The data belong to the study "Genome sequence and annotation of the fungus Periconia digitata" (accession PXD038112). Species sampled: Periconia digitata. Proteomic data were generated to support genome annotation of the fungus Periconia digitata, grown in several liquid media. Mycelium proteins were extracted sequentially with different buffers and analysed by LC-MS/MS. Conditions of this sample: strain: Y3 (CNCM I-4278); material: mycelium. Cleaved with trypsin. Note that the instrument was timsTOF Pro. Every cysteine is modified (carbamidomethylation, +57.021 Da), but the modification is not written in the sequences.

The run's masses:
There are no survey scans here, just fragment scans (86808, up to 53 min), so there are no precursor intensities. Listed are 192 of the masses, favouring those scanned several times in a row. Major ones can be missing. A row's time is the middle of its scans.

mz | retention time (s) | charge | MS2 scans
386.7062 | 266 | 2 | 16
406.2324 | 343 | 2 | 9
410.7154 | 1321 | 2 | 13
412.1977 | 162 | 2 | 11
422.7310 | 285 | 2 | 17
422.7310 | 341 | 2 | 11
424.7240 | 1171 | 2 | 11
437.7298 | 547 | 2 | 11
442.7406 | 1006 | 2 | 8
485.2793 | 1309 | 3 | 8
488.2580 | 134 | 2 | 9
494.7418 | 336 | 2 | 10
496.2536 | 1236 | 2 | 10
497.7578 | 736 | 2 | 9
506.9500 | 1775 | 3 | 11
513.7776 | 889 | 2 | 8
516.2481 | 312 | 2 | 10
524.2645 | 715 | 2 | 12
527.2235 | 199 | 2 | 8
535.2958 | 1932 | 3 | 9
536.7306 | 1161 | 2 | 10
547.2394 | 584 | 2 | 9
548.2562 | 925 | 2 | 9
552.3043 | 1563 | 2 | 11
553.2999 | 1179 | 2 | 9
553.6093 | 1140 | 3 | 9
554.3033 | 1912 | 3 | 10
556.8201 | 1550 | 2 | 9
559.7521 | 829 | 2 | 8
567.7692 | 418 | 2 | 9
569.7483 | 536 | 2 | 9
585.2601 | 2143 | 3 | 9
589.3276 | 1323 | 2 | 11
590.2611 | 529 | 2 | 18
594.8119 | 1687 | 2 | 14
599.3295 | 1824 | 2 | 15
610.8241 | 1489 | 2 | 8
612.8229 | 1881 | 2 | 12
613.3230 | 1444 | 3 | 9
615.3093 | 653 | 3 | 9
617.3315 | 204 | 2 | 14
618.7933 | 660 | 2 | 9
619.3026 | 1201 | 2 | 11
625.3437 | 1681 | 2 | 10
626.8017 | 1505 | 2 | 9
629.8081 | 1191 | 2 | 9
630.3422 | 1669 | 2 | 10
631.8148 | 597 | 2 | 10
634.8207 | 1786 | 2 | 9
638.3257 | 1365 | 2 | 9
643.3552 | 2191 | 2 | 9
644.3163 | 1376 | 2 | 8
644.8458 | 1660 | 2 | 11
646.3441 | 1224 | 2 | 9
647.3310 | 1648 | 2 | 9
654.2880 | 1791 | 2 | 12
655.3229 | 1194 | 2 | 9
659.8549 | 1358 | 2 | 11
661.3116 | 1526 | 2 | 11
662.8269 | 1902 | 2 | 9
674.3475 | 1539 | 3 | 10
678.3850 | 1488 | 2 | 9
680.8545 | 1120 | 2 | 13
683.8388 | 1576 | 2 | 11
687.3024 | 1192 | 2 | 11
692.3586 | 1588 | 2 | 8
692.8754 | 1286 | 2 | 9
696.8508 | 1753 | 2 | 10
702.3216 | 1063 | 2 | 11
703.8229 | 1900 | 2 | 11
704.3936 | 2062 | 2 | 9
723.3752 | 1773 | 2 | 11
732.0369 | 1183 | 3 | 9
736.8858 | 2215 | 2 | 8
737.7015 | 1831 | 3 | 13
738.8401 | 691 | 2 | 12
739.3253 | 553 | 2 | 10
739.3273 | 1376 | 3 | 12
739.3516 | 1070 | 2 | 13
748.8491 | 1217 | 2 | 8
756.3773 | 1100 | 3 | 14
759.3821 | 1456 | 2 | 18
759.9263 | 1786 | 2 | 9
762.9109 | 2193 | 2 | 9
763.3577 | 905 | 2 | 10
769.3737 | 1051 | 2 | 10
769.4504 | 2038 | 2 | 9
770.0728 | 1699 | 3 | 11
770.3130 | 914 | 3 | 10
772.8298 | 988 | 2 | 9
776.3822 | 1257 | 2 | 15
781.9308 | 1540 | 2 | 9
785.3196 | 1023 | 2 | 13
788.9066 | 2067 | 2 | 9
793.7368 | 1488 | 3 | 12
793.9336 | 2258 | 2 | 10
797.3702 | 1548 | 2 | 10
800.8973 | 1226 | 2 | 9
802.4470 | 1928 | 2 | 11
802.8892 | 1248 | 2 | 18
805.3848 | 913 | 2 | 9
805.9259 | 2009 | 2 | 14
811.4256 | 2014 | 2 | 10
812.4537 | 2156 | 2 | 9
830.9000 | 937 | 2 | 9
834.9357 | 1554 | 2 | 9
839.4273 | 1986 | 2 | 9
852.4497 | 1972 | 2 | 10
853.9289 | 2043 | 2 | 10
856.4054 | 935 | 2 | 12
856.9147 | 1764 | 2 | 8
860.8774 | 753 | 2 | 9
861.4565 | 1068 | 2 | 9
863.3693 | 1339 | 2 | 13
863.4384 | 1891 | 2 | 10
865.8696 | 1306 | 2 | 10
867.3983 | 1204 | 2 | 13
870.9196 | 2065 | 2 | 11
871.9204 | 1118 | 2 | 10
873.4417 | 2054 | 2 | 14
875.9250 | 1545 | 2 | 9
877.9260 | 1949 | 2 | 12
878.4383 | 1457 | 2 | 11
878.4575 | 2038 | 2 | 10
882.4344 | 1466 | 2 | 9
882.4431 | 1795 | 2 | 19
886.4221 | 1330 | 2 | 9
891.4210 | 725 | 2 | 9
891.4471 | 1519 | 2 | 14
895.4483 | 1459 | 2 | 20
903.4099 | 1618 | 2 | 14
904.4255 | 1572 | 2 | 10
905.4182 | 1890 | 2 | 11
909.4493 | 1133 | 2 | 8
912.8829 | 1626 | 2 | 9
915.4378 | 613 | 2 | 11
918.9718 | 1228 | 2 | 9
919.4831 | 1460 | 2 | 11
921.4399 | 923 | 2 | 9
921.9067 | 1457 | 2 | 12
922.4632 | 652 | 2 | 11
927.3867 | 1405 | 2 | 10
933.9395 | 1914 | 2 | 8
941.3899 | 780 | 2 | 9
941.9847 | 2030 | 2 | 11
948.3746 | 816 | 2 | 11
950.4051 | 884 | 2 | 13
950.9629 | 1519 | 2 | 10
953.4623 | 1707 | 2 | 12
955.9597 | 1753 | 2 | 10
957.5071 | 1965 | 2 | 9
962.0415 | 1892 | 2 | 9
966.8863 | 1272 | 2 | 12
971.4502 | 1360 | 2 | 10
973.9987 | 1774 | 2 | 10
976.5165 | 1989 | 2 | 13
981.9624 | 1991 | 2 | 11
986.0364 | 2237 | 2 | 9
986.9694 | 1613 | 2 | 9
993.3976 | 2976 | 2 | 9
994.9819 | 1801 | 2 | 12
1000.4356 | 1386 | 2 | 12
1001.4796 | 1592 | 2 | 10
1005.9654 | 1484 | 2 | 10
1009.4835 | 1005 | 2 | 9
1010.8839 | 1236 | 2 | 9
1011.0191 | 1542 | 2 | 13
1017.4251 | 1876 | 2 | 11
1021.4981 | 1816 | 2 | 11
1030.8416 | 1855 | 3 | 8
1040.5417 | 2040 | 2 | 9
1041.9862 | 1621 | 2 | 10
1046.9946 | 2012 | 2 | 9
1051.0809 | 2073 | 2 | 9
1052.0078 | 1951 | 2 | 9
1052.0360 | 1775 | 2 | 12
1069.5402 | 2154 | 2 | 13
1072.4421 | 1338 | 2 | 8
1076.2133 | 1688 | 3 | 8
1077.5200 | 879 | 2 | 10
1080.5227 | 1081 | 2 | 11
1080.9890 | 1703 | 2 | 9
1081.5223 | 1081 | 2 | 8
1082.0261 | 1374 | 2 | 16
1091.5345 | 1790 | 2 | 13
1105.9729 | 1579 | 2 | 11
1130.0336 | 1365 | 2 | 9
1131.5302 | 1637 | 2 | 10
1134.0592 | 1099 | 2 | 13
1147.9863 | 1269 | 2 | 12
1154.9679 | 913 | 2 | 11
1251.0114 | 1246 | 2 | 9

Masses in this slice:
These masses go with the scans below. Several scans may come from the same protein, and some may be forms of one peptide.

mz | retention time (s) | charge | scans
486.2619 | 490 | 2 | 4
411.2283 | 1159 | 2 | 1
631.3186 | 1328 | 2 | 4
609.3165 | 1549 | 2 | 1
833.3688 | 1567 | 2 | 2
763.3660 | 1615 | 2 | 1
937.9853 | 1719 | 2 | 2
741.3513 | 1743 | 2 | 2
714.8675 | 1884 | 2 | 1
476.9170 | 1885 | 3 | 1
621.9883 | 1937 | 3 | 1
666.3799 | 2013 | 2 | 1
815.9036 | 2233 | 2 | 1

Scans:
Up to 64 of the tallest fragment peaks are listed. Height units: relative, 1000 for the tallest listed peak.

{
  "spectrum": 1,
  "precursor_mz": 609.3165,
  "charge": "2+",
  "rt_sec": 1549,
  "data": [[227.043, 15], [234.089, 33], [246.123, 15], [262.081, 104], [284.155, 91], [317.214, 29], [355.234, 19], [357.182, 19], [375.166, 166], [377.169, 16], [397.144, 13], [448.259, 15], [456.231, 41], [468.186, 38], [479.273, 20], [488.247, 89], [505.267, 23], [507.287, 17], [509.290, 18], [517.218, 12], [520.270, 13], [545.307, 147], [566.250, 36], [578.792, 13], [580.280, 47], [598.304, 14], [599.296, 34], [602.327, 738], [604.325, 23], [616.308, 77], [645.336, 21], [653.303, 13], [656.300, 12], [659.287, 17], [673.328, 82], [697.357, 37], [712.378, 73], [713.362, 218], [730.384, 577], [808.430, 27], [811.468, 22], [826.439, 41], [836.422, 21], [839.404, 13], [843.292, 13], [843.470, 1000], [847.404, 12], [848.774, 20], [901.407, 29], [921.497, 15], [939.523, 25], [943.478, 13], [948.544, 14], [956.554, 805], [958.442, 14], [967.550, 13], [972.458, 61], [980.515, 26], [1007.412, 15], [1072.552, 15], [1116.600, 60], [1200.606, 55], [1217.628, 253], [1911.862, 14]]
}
Matched peaks: a2 = 234.089, b2 = 262.081, y3 = 317.214, ILQ internal = 355.234, y7-NH3++ = 357.182, b3 = 375.166, y4 = 448.259, b4 = 488.247, y5 = 545.307, b5-H2O = 598.304, y6 = 602.327, b5 = 616.308, a6 = 645.336, b6-NH3 = 656.300, b6 = 673.328, y7-NH3 = 713.362, y7 = 730.384, y8-NH3 = 826.439, y8 = 843.470, b8 = 901.407, y9-NH3 = 939.523, y9 = 956.554, b9 = 972.458, precursor = 1217.628
Sequences that fit:
- TCILQGPMAVK (0.99)
Source protein: Fatty acid synthase subunit beta (PDIGIT_LOCUS13349, A0A9W4UNV6)

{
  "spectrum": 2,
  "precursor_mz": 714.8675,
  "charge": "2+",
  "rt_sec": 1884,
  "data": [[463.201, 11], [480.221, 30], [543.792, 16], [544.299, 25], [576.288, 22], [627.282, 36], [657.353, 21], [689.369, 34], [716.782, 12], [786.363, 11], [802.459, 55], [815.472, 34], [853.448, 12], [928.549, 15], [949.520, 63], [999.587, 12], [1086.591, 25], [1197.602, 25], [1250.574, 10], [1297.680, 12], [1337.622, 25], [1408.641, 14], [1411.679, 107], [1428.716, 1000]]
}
Matched peaks: y3 = 463.201, b4 = 480.221, y8++ = 543.792, y4 = 576.288, b5 = 627.282, y10++ = 657.353, y5 = 689.369, y6 = 802.459, b7 = 853.448, y7 = 949.520, y8 = 1086.591, y9-NH3 = 1197.602
Sequences that fit:
- DVQHFLLLCQR (0.99)
Source protein: Fatty acid synthase subunit beta (PDIGIT_LOCUS13349, A0A9W4UNV6)

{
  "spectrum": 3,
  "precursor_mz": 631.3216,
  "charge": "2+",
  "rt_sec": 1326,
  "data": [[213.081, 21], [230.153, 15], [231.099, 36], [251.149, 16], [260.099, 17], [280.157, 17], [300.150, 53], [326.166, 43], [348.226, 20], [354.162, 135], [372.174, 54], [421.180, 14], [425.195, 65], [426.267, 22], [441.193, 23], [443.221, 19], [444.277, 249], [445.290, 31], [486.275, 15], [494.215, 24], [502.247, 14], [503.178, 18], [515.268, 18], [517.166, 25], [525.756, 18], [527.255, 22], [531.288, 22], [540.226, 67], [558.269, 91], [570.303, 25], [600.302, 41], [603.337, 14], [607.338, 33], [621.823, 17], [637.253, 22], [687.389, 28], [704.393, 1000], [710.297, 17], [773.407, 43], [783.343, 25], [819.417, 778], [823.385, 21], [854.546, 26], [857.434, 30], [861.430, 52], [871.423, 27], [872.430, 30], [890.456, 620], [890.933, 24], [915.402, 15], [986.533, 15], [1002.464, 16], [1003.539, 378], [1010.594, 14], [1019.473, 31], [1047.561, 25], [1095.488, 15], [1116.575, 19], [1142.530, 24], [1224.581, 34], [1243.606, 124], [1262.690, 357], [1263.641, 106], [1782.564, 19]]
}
Matched peaks: a2 = 231.099, b3-H2O = 354.162, b3 = 372.174, y4-H2O = 426.267, y4 = 444.277, b5-H2O = 540.226, y5 = 607.338, y6 = 704.393, y7 = 819.417, y8 = 890.456, b8 = 915.402, y9 = 1003.539
Sequences that fit:
- EELADPYPTVK (0.99)
Source protein: Fatty acid synthase subunit beta (PDIGIT_LOCUS13349, A0A9W4UNV6)

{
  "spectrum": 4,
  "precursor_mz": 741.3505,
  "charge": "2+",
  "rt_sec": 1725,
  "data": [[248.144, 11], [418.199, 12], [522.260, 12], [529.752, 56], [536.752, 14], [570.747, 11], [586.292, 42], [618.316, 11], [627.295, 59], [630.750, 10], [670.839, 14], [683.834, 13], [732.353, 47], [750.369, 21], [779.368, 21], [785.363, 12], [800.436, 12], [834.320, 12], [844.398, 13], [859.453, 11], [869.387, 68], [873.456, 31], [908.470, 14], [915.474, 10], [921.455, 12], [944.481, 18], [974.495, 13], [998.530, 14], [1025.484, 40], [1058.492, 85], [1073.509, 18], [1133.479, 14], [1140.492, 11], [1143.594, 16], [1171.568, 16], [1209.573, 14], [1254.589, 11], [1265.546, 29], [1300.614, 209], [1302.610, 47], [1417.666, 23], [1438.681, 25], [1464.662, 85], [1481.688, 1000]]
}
Matched peaks: b10++ = 529.752, y10++ = 570.747, b11++ = 586.292, y11++ = 627.295, y12++ = 683.834, precursor-H2O++ = 732.353, b7 = 750.369, y7 = 869.387, b9 = 921.455, y9 = 1025.484, b10 = 1058.492, y10 = 1140.492, b11 = 1171.568, b12 = 1300.614, precursor = 1481.688
Sequences that fit:
- DILDGVHNGHIEY (0.99)
Source protein: Fatty acid synthase subunit beta (PDIGIT_LOCUS13349, A0A9W4UNV6)

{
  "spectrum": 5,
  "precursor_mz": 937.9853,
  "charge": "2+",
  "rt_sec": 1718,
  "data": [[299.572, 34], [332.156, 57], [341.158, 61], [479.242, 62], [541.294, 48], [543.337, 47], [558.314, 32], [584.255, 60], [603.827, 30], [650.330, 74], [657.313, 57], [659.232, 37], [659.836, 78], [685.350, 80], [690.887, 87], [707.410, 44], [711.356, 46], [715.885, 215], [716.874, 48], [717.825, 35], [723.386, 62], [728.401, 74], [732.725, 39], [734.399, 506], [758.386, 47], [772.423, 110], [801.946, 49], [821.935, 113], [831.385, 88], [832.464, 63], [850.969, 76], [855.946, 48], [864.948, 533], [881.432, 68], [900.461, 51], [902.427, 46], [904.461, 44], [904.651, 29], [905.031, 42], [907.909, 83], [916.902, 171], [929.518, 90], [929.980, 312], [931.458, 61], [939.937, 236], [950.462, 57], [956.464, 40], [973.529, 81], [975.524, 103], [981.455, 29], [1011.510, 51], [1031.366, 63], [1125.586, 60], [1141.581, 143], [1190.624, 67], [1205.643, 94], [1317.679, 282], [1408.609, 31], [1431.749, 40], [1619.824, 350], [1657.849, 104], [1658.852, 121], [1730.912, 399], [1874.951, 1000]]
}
Matched peaks: y3 = 332.156, y5-NH3 = 541.294, y5 = 558.314, b12-H2O++ = 650.330, b13++ = 715.885, b6 = 734.399, b14++ = 772.423, b16-H2O++ = 855.946, b16++ = 864.948, y9-NH3 = 956.464, b9 = 973.529, y11 = 1141.581, b12 = 1317.679, b15 = 1657.849, b15 iso1 = 1658.852
Sequences that fit:
- KVLETYPAASEQLINAQ (0.60)
Source protein: Fatty acid synthase subunit beta (PDIGIT_LOCUS13349, A0A9W4UNV6), if the peptide is right

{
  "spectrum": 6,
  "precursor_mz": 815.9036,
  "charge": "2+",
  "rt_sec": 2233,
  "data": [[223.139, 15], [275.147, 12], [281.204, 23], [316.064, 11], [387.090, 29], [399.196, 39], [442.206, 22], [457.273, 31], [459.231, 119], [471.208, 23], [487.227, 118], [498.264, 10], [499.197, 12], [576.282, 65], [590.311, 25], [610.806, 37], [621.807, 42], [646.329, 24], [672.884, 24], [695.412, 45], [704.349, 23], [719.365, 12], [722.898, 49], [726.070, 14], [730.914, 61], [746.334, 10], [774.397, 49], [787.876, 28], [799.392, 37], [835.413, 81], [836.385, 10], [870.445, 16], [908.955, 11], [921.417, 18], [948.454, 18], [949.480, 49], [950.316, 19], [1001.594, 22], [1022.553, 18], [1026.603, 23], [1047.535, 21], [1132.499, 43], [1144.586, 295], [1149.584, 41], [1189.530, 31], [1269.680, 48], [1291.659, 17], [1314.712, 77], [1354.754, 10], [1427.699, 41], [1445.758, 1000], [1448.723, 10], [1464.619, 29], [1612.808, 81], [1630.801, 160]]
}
Matched peaks: a5 = 459.231, b5 = 487.227, y5 = 576.282, y11++ = 646.329, y6 = 704.349, y8 = 948.454, y9 = 1047.535, y10 = 1144.586, y11 = 1291.659, y13-H2O = 1427.699, y13 = 1445.758, precursor = 1630.801
Sequences that fit:
- ANPGFPVIMQWTGGR (0.99)
Source protein: Fatty acid synthase subunit beta (PDIGIT_LOCUS13349, A0A9W4UNV6)

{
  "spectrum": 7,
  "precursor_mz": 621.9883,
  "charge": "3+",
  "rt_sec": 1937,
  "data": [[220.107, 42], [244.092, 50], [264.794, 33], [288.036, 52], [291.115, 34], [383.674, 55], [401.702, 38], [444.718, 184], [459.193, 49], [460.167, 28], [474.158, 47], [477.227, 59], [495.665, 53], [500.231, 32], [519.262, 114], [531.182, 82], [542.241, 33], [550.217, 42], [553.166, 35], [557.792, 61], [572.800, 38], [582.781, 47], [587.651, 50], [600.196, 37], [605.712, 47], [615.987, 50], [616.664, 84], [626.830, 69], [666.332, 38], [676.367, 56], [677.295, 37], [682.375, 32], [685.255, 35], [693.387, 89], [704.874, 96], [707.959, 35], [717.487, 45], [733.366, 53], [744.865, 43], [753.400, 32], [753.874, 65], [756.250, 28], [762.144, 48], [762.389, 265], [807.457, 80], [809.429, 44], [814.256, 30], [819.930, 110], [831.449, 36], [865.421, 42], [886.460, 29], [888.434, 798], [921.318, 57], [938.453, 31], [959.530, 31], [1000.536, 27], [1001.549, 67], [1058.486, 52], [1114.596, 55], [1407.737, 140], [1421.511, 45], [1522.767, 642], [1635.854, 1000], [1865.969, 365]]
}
Relative to scan 4, this peptide measures about 382.26 Da heavier. Recurring here: that scan's b10. Shifted by that mass: scan 4's y9 to 1407.737 (y12 here), y10 to 1522.767 (y13 here).
Matched peaks: y9++ = 557.792, precursor-H2O+++ = 615.987, y5-NH3 = 676.367, y5 = 693.387, y14-H2O++ = 809.429, y8 = 1000.536, b10 = 1058.486, y9 = 1114.596, y12 = 1407.737, y13 = 1522.767, y14 = 1635.854
Sequences that fit:
- DILDGVHNGHIEYLLR (0.90)
Source protein: Fatty acid synthase subunit beta (PDIGIT_LOCUS13349, A0A9W4UNV6)

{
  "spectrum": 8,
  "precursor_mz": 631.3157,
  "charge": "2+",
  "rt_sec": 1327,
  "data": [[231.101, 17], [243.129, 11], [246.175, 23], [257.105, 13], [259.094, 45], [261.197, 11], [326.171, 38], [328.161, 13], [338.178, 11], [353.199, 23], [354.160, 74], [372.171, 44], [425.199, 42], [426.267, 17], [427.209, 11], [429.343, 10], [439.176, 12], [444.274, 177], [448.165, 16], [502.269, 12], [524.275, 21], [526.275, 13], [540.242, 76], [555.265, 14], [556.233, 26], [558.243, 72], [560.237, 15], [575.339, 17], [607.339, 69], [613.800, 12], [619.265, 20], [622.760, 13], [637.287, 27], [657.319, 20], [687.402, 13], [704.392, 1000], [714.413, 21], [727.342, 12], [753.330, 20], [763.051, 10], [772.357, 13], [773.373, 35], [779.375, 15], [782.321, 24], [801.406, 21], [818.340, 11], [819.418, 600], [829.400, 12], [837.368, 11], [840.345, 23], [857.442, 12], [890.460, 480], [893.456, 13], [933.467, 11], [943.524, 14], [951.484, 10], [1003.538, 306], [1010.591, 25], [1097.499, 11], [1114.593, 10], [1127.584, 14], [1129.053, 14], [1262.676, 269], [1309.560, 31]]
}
The same precursor as scan 3 and at about the same time. The peaks in common include that scan's b3, y4, y5, y6, y7, y8 and y9.
Matched peaks: a2 = 231.101, y2 = 246.175, b2 = 259.094, b3-H2O = 354.160, b3 = 372.171, b4-H2O = 425.199, y4-H2O = 426.267, y4 = 444.274, y9++ = 502.269, b5 = 558.243, y5 = 607.339, b6-H2O = 637.287, y6 = 704.392, y7-H2O = 801.406, b7 = 818.340, y7 = 819.418, y8 = 890.460, y9 = 1003.538, b10-H2O = 1097.499, y10-H2O = 1114.593
Sequences that fit:
- EELADPYPTVK (0.99)
Source protein: Fatty acid synthase subunit beta (PDIGIT_LOCUS13349, A0A9W4UNV6)

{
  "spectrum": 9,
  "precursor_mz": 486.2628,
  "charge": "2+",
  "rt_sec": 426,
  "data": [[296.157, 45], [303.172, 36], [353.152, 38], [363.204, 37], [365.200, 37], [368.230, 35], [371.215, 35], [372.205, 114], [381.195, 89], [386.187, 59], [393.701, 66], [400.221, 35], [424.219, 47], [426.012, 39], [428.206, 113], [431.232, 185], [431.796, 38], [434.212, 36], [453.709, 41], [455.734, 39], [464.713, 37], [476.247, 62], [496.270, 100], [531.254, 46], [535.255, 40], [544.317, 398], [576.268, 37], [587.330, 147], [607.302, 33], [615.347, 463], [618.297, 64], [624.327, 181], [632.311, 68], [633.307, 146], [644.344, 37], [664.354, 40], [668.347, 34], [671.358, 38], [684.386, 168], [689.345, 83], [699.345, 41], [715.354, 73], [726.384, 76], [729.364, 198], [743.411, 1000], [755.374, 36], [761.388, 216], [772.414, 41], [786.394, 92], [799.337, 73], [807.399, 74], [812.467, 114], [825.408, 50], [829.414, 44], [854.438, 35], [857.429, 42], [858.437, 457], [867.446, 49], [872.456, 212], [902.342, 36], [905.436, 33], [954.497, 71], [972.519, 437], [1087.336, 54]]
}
Matched peaks: y3 = 303.172, y7++ = 372.205, b4 = 428.206, y4 = 431.232, y5 = 544.317, y6 = 615.347, y7-NH3 = 726.384, y7 = 743.411, y8-H2O = 854.438, y8 = 872.456
Sequences that fit:
- VEQAIQAGR (0.99)
Source protein: Fatty acid synthase subunit beta (PDIGIT_LOCUS13349, A0A9W4UNV6)

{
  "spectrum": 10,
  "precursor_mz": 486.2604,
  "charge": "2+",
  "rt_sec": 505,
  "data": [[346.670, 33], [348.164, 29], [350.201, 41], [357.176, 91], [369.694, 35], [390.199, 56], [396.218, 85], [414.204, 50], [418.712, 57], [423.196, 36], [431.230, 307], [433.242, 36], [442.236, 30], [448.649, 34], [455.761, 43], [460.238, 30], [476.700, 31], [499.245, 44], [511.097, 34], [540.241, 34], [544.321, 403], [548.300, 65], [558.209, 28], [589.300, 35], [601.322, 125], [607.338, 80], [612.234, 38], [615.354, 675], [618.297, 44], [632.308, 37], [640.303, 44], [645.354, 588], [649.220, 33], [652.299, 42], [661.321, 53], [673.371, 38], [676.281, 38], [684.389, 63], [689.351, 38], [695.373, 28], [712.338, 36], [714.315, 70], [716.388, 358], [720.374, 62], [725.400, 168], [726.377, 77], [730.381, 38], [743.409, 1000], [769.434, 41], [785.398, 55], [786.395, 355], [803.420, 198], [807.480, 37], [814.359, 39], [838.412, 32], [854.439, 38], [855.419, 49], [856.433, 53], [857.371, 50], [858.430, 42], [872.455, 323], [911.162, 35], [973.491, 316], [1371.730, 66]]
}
The same precursor as scan 9. The peaks in common include scan 9's y4, y5, y6, y7 and y8.
Matched peaks: b3 = 357.176, y4-NH3 = 414.204, y4 = 431.230, y5 = 544.321, y6 = 615.354, y7-NH3 = 726.377, y7 = 743.409, y8-H2O = 854.439, y8-NH3 = 855.419, y8 = 872.455
Sequences that fit:
- VEQAIQAGR (0.99)
Source protein: Fatty acid synthase subunit beta (PDIGIT_LOCUS13349, A0A9W4UNV6)

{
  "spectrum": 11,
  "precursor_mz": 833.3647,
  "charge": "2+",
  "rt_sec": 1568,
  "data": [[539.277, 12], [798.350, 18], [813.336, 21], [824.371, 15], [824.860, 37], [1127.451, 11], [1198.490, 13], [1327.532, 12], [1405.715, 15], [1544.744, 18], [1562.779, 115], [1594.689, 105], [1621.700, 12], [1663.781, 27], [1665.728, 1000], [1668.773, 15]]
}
Matched peaks: y4 = 539.277, precursor-NH3++ = 824.860, b10 = 1127.451, y9 = 1198.490, y10 = 1327.532, y13 = 1594.689, precursor = 1665.728
Sequences that fit:
- APGLEDNDWEQTYK (0.90)
Source protein: Fatty acid synthase subunit beta (PDIGIT_LOCUS13349, A0A9W4UNV6)

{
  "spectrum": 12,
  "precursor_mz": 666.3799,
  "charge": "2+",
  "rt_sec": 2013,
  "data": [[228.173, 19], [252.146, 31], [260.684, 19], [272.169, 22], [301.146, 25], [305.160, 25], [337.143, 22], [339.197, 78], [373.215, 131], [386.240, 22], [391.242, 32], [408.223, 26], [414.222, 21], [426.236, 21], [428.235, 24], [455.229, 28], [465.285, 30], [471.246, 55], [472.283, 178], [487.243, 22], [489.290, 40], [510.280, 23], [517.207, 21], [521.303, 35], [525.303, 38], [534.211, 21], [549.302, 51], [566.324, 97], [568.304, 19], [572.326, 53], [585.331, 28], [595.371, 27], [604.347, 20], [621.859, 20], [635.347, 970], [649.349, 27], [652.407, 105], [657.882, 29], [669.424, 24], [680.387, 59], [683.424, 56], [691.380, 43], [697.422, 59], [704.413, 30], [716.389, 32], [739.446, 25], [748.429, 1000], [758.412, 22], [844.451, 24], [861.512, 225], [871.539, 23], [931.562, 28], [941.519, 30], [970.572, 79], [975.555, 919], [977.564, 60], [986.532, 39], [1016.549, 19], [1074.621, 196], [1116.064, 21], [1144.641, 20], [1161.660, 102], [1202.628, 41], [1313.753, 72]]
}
Matched peaks: y2 = 272.169, SVN internal = 301.146, b4-H2O = 339.197, y3 = 373.215, b5 = 471.246, y4 = 472.283, b6-H2O = 566.324, y10-H2O++ = 572.326, y5 = 635.347, a7 = 669.424, b7-NH3 = 680.387, b7 = 697.422, y6 = 748.429, y7 = 861.512, y8 = 975.555, y9 = 1074.621, y10 = 1161.660
Sequences that fit:
- GISVNLIYVTPR (0.99)
Source protein: Fatty acid synthase subunit beta (PDIGIT_LOCUS13349, A0A9W4UNV6)

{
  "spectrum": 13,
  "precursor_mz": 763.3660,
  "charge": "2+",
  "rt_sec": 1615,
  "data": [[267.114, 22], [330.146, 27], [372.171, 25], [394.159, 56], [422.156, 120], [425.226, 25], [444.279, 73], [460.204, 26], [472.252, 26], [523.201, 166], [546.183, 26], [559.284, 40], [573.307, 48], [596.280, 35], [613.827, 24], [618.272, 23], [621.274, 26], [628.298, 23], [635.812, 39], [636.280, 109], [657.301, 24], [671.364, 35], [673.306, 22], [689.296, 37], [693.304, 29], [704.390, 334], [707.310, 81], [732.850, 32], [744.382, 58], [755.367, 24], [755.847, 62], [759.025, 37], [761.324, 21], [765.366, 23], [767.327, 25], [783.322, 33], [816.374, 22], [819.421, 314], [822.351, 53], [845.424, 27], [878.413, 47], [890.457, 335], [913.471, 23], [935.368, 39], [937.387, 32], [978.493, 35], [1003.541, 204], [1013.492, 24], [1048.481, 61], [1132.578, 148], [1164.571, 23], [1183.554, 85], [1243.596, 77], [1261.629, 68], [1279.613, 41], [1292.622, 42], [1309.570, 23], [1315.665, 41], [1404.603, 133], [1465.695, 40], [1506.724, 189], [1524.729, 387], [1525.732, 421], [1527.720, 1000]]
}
Relative to scan 3, this peptide measures about 264.09 Da heavier. The peaks in common include scan 3's y4, y6, y7, y8 and y9.
Matched peaks: b3 = 394.159, YEE internal = 422.156, y4 = 444.279, b4 = 523.201, b5-H2O = 618.272, b5 = 636.280, y6 = 704.390, y7 = 819.421, b7 = 822.351, y8 = 890.457, y9 = 1003.541, y10 = 1132.578, y11 = 1261.629, precursor = 1525.732
Sequences that fit:
- TYEELADPYPTVK (0.99)
Source protein: Fatty acid synthase subunit beta (PDIGIT_LOCUS13349, A0A9W4UNV6)

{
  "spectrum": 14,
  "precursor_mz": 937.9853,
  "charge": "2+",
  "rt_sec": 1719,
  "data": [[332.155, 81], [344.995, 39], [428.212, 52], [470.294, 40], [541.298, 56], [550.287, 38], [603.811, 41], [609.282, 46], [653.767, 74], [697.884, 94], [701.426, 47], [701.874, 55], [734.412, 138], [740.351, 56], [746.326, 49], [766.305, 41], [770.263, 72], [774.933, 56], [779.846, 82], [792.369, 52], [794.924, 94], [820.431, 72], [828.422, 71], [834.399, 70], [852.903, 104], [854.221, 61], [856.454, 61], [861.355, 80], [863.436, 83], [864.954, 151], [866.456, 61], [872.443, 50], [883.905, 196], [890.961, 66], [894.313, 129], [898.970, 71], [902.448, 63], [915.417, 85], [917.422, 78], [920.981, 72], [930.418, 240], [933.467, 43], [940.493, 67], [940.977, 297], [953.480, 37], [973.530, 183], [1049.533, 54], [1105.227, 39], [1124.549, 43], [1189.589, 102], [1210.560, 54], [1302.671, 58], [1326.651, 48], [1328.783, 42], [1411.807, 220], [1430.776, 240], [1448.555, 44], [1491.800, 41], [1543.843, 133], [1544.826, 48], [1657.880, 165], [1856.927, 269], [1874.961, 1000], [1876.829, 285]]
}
Matched peaks: y3 = 332.155, y4-NH3 = 428.212, b4 = 470.294, y5-NH3 = 541.298, b6 = 734.412, b15-H2O++ = 820.431, b16-NH3++ = 856.454, b16++ = 864.954, y8 = 902.448, b9 = 973.530, y11-NH3 = 1124.549, b11 = 1189.589, b13 = 1430.776, b14 = 1543.843, b15 = 1657.880
Sequences that fit:
- KVLETYPAASEQLINAQ (0.99)
Source protein: Fatty acid synthase subunit beta (PDIGIT_LOCUS13349, A0A9W4UNV6)

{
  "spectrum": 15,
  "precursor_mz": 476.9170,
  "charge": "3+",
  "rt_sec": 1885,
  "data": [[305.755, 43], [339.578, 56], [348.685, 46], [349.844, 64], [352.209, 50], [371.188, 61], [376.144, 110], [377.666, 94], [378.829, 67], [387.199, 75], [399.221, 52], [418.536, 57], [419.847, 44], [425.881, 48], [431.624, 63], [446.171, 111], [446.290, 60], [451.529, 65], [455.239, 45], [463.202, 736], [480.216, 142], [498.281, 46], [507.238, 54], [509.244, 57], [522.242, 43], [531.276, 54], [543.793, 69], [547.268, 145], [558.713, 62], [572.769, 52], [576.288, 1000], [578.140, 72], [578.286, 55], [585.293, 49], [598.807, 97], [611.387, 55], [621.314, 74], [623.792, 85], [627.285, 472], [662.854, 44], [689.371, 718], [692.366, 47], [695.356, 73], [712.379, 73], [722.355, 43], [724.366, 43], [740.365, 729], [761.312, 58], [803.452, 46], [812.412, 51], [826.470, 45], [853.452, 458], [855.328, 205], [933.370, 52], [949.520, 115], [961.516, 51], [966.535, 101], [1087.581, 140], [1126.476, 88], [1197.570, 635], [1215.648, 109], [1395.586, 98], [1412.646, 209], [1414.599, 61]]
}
Same neutral mass as scan 2, at another charge and at about the same time. Shared peaks include that scan's b4, b5, b7, y3, y4, y5, y7 and y8++.
Matched peaks: y3 = 463.202, b4 = 480.216, y8++ = 543.793, y4 = 576.288, b5 = 627.285, y5 = 689.371, b6-H2O = 722.355, b6 = 740.365, b7 = 853.452, y7 = 949.520, b8 = 966.535
Sequences that fit:
- DVQHFLLLCQR (0.99)
Source protein: Fatty acid synthase subunit beta (PDIGIT_LOCUS13349, A0A9W4UNV6)

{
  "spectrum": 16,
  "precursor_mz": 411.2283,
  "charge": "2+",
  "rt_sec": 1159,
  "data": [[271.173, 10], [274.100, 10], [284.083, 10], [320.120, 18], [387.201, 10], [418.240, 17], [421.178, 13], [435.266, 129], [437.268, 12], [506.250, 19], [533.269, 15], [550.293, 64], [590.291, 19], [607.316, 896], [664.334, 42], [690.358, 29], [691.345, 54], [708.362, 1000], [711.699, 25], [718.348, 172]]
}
Matched peaks: y2-NH3 = 271.173, y3-NH3 = 418.240, y3 = 435.266, y4-NH3 = 533.269, y4 = 550.293, y5-NH3 = 590.291, y5 = 607.316, y6-H2O = 690.358, y6-NH3 = 691.345, y6 = 708.362
Sequences that fit:
- LTGDFIR (0.99)
Source protein: Fatty acid synthase subunit beta (PDIGIT_LOCUS13349, A0A9W4UNV6)

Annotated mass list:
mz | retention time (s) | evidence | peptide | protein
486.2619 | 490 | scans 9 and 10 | VEQAIQAGR | Fatty acid synthase subunit beta (A0A9W4UNV6)
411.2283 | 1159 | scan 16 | LTGDFIR | Fatty acid synthase subunit beta (A0A9W4UNV6)
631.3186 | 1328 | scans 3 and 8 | EELADPYPTVK | Fatty acid synthase subunit beta (A0A9W4UNV6)
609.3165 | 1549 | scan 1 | TCILQGPMAVK | Fatty acid synthase subunit beta (A0A9W4UNV6)
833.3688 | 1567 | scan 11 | APGLEDNDWEQTYK | Fatty acid synthase subunit beta (A0A9W4UNV6)
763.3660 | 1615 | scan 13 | TYEELADPYPTVK | Fatty acid synthase subunit beta (A0A9W4UNV6)
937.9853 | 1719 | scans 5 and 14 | KVLETYPAASEQLINAQ | Fatty acid synthase subunit beta (A0A9W4UNV6)
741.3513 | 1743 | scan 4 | DILDGVHNGHIEY | Fatty acid synthase subunit beta (A0A9W4UNV6)
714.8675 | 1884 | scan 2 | DVQHFLLLCQR | Fatty acid synthase subunit beta (A0A9W4UNV6)
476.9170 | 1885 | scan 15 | DVQHFLLLCQR | Fatty acid synthase subunit beta (A0A9W4UNV6)
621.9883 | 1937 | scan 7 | DILDGVHNGHIEYLLR | Fatty acid synthase subunit beta (A0A9W4UNV6)
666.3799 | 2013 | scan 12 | GISVNLIYVTPR | Fatty acid synthase subunit beta (A0A9W4UNV6)
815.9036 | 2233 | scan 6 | ANPGFPVIMQWTGGR | Fatty acid synthase subunit beta (A0A9W4UNV6)

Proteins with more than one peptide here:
- Scans 1, 2, 3, 4, 6, 7, 8, 9, 10, 11, 12, 13, 14, 15 and 16: 12 peptides of Fatty acid synthase subunit beta (PDIGIT_LOCUS13349, A0A9W4UNV6). These scans cover residues 645-665, 730-744, 832-845, 955-961, 978-1018, 1060-1070 and 1081-1096 of its 2084 residues. Scan 5 may belong here too.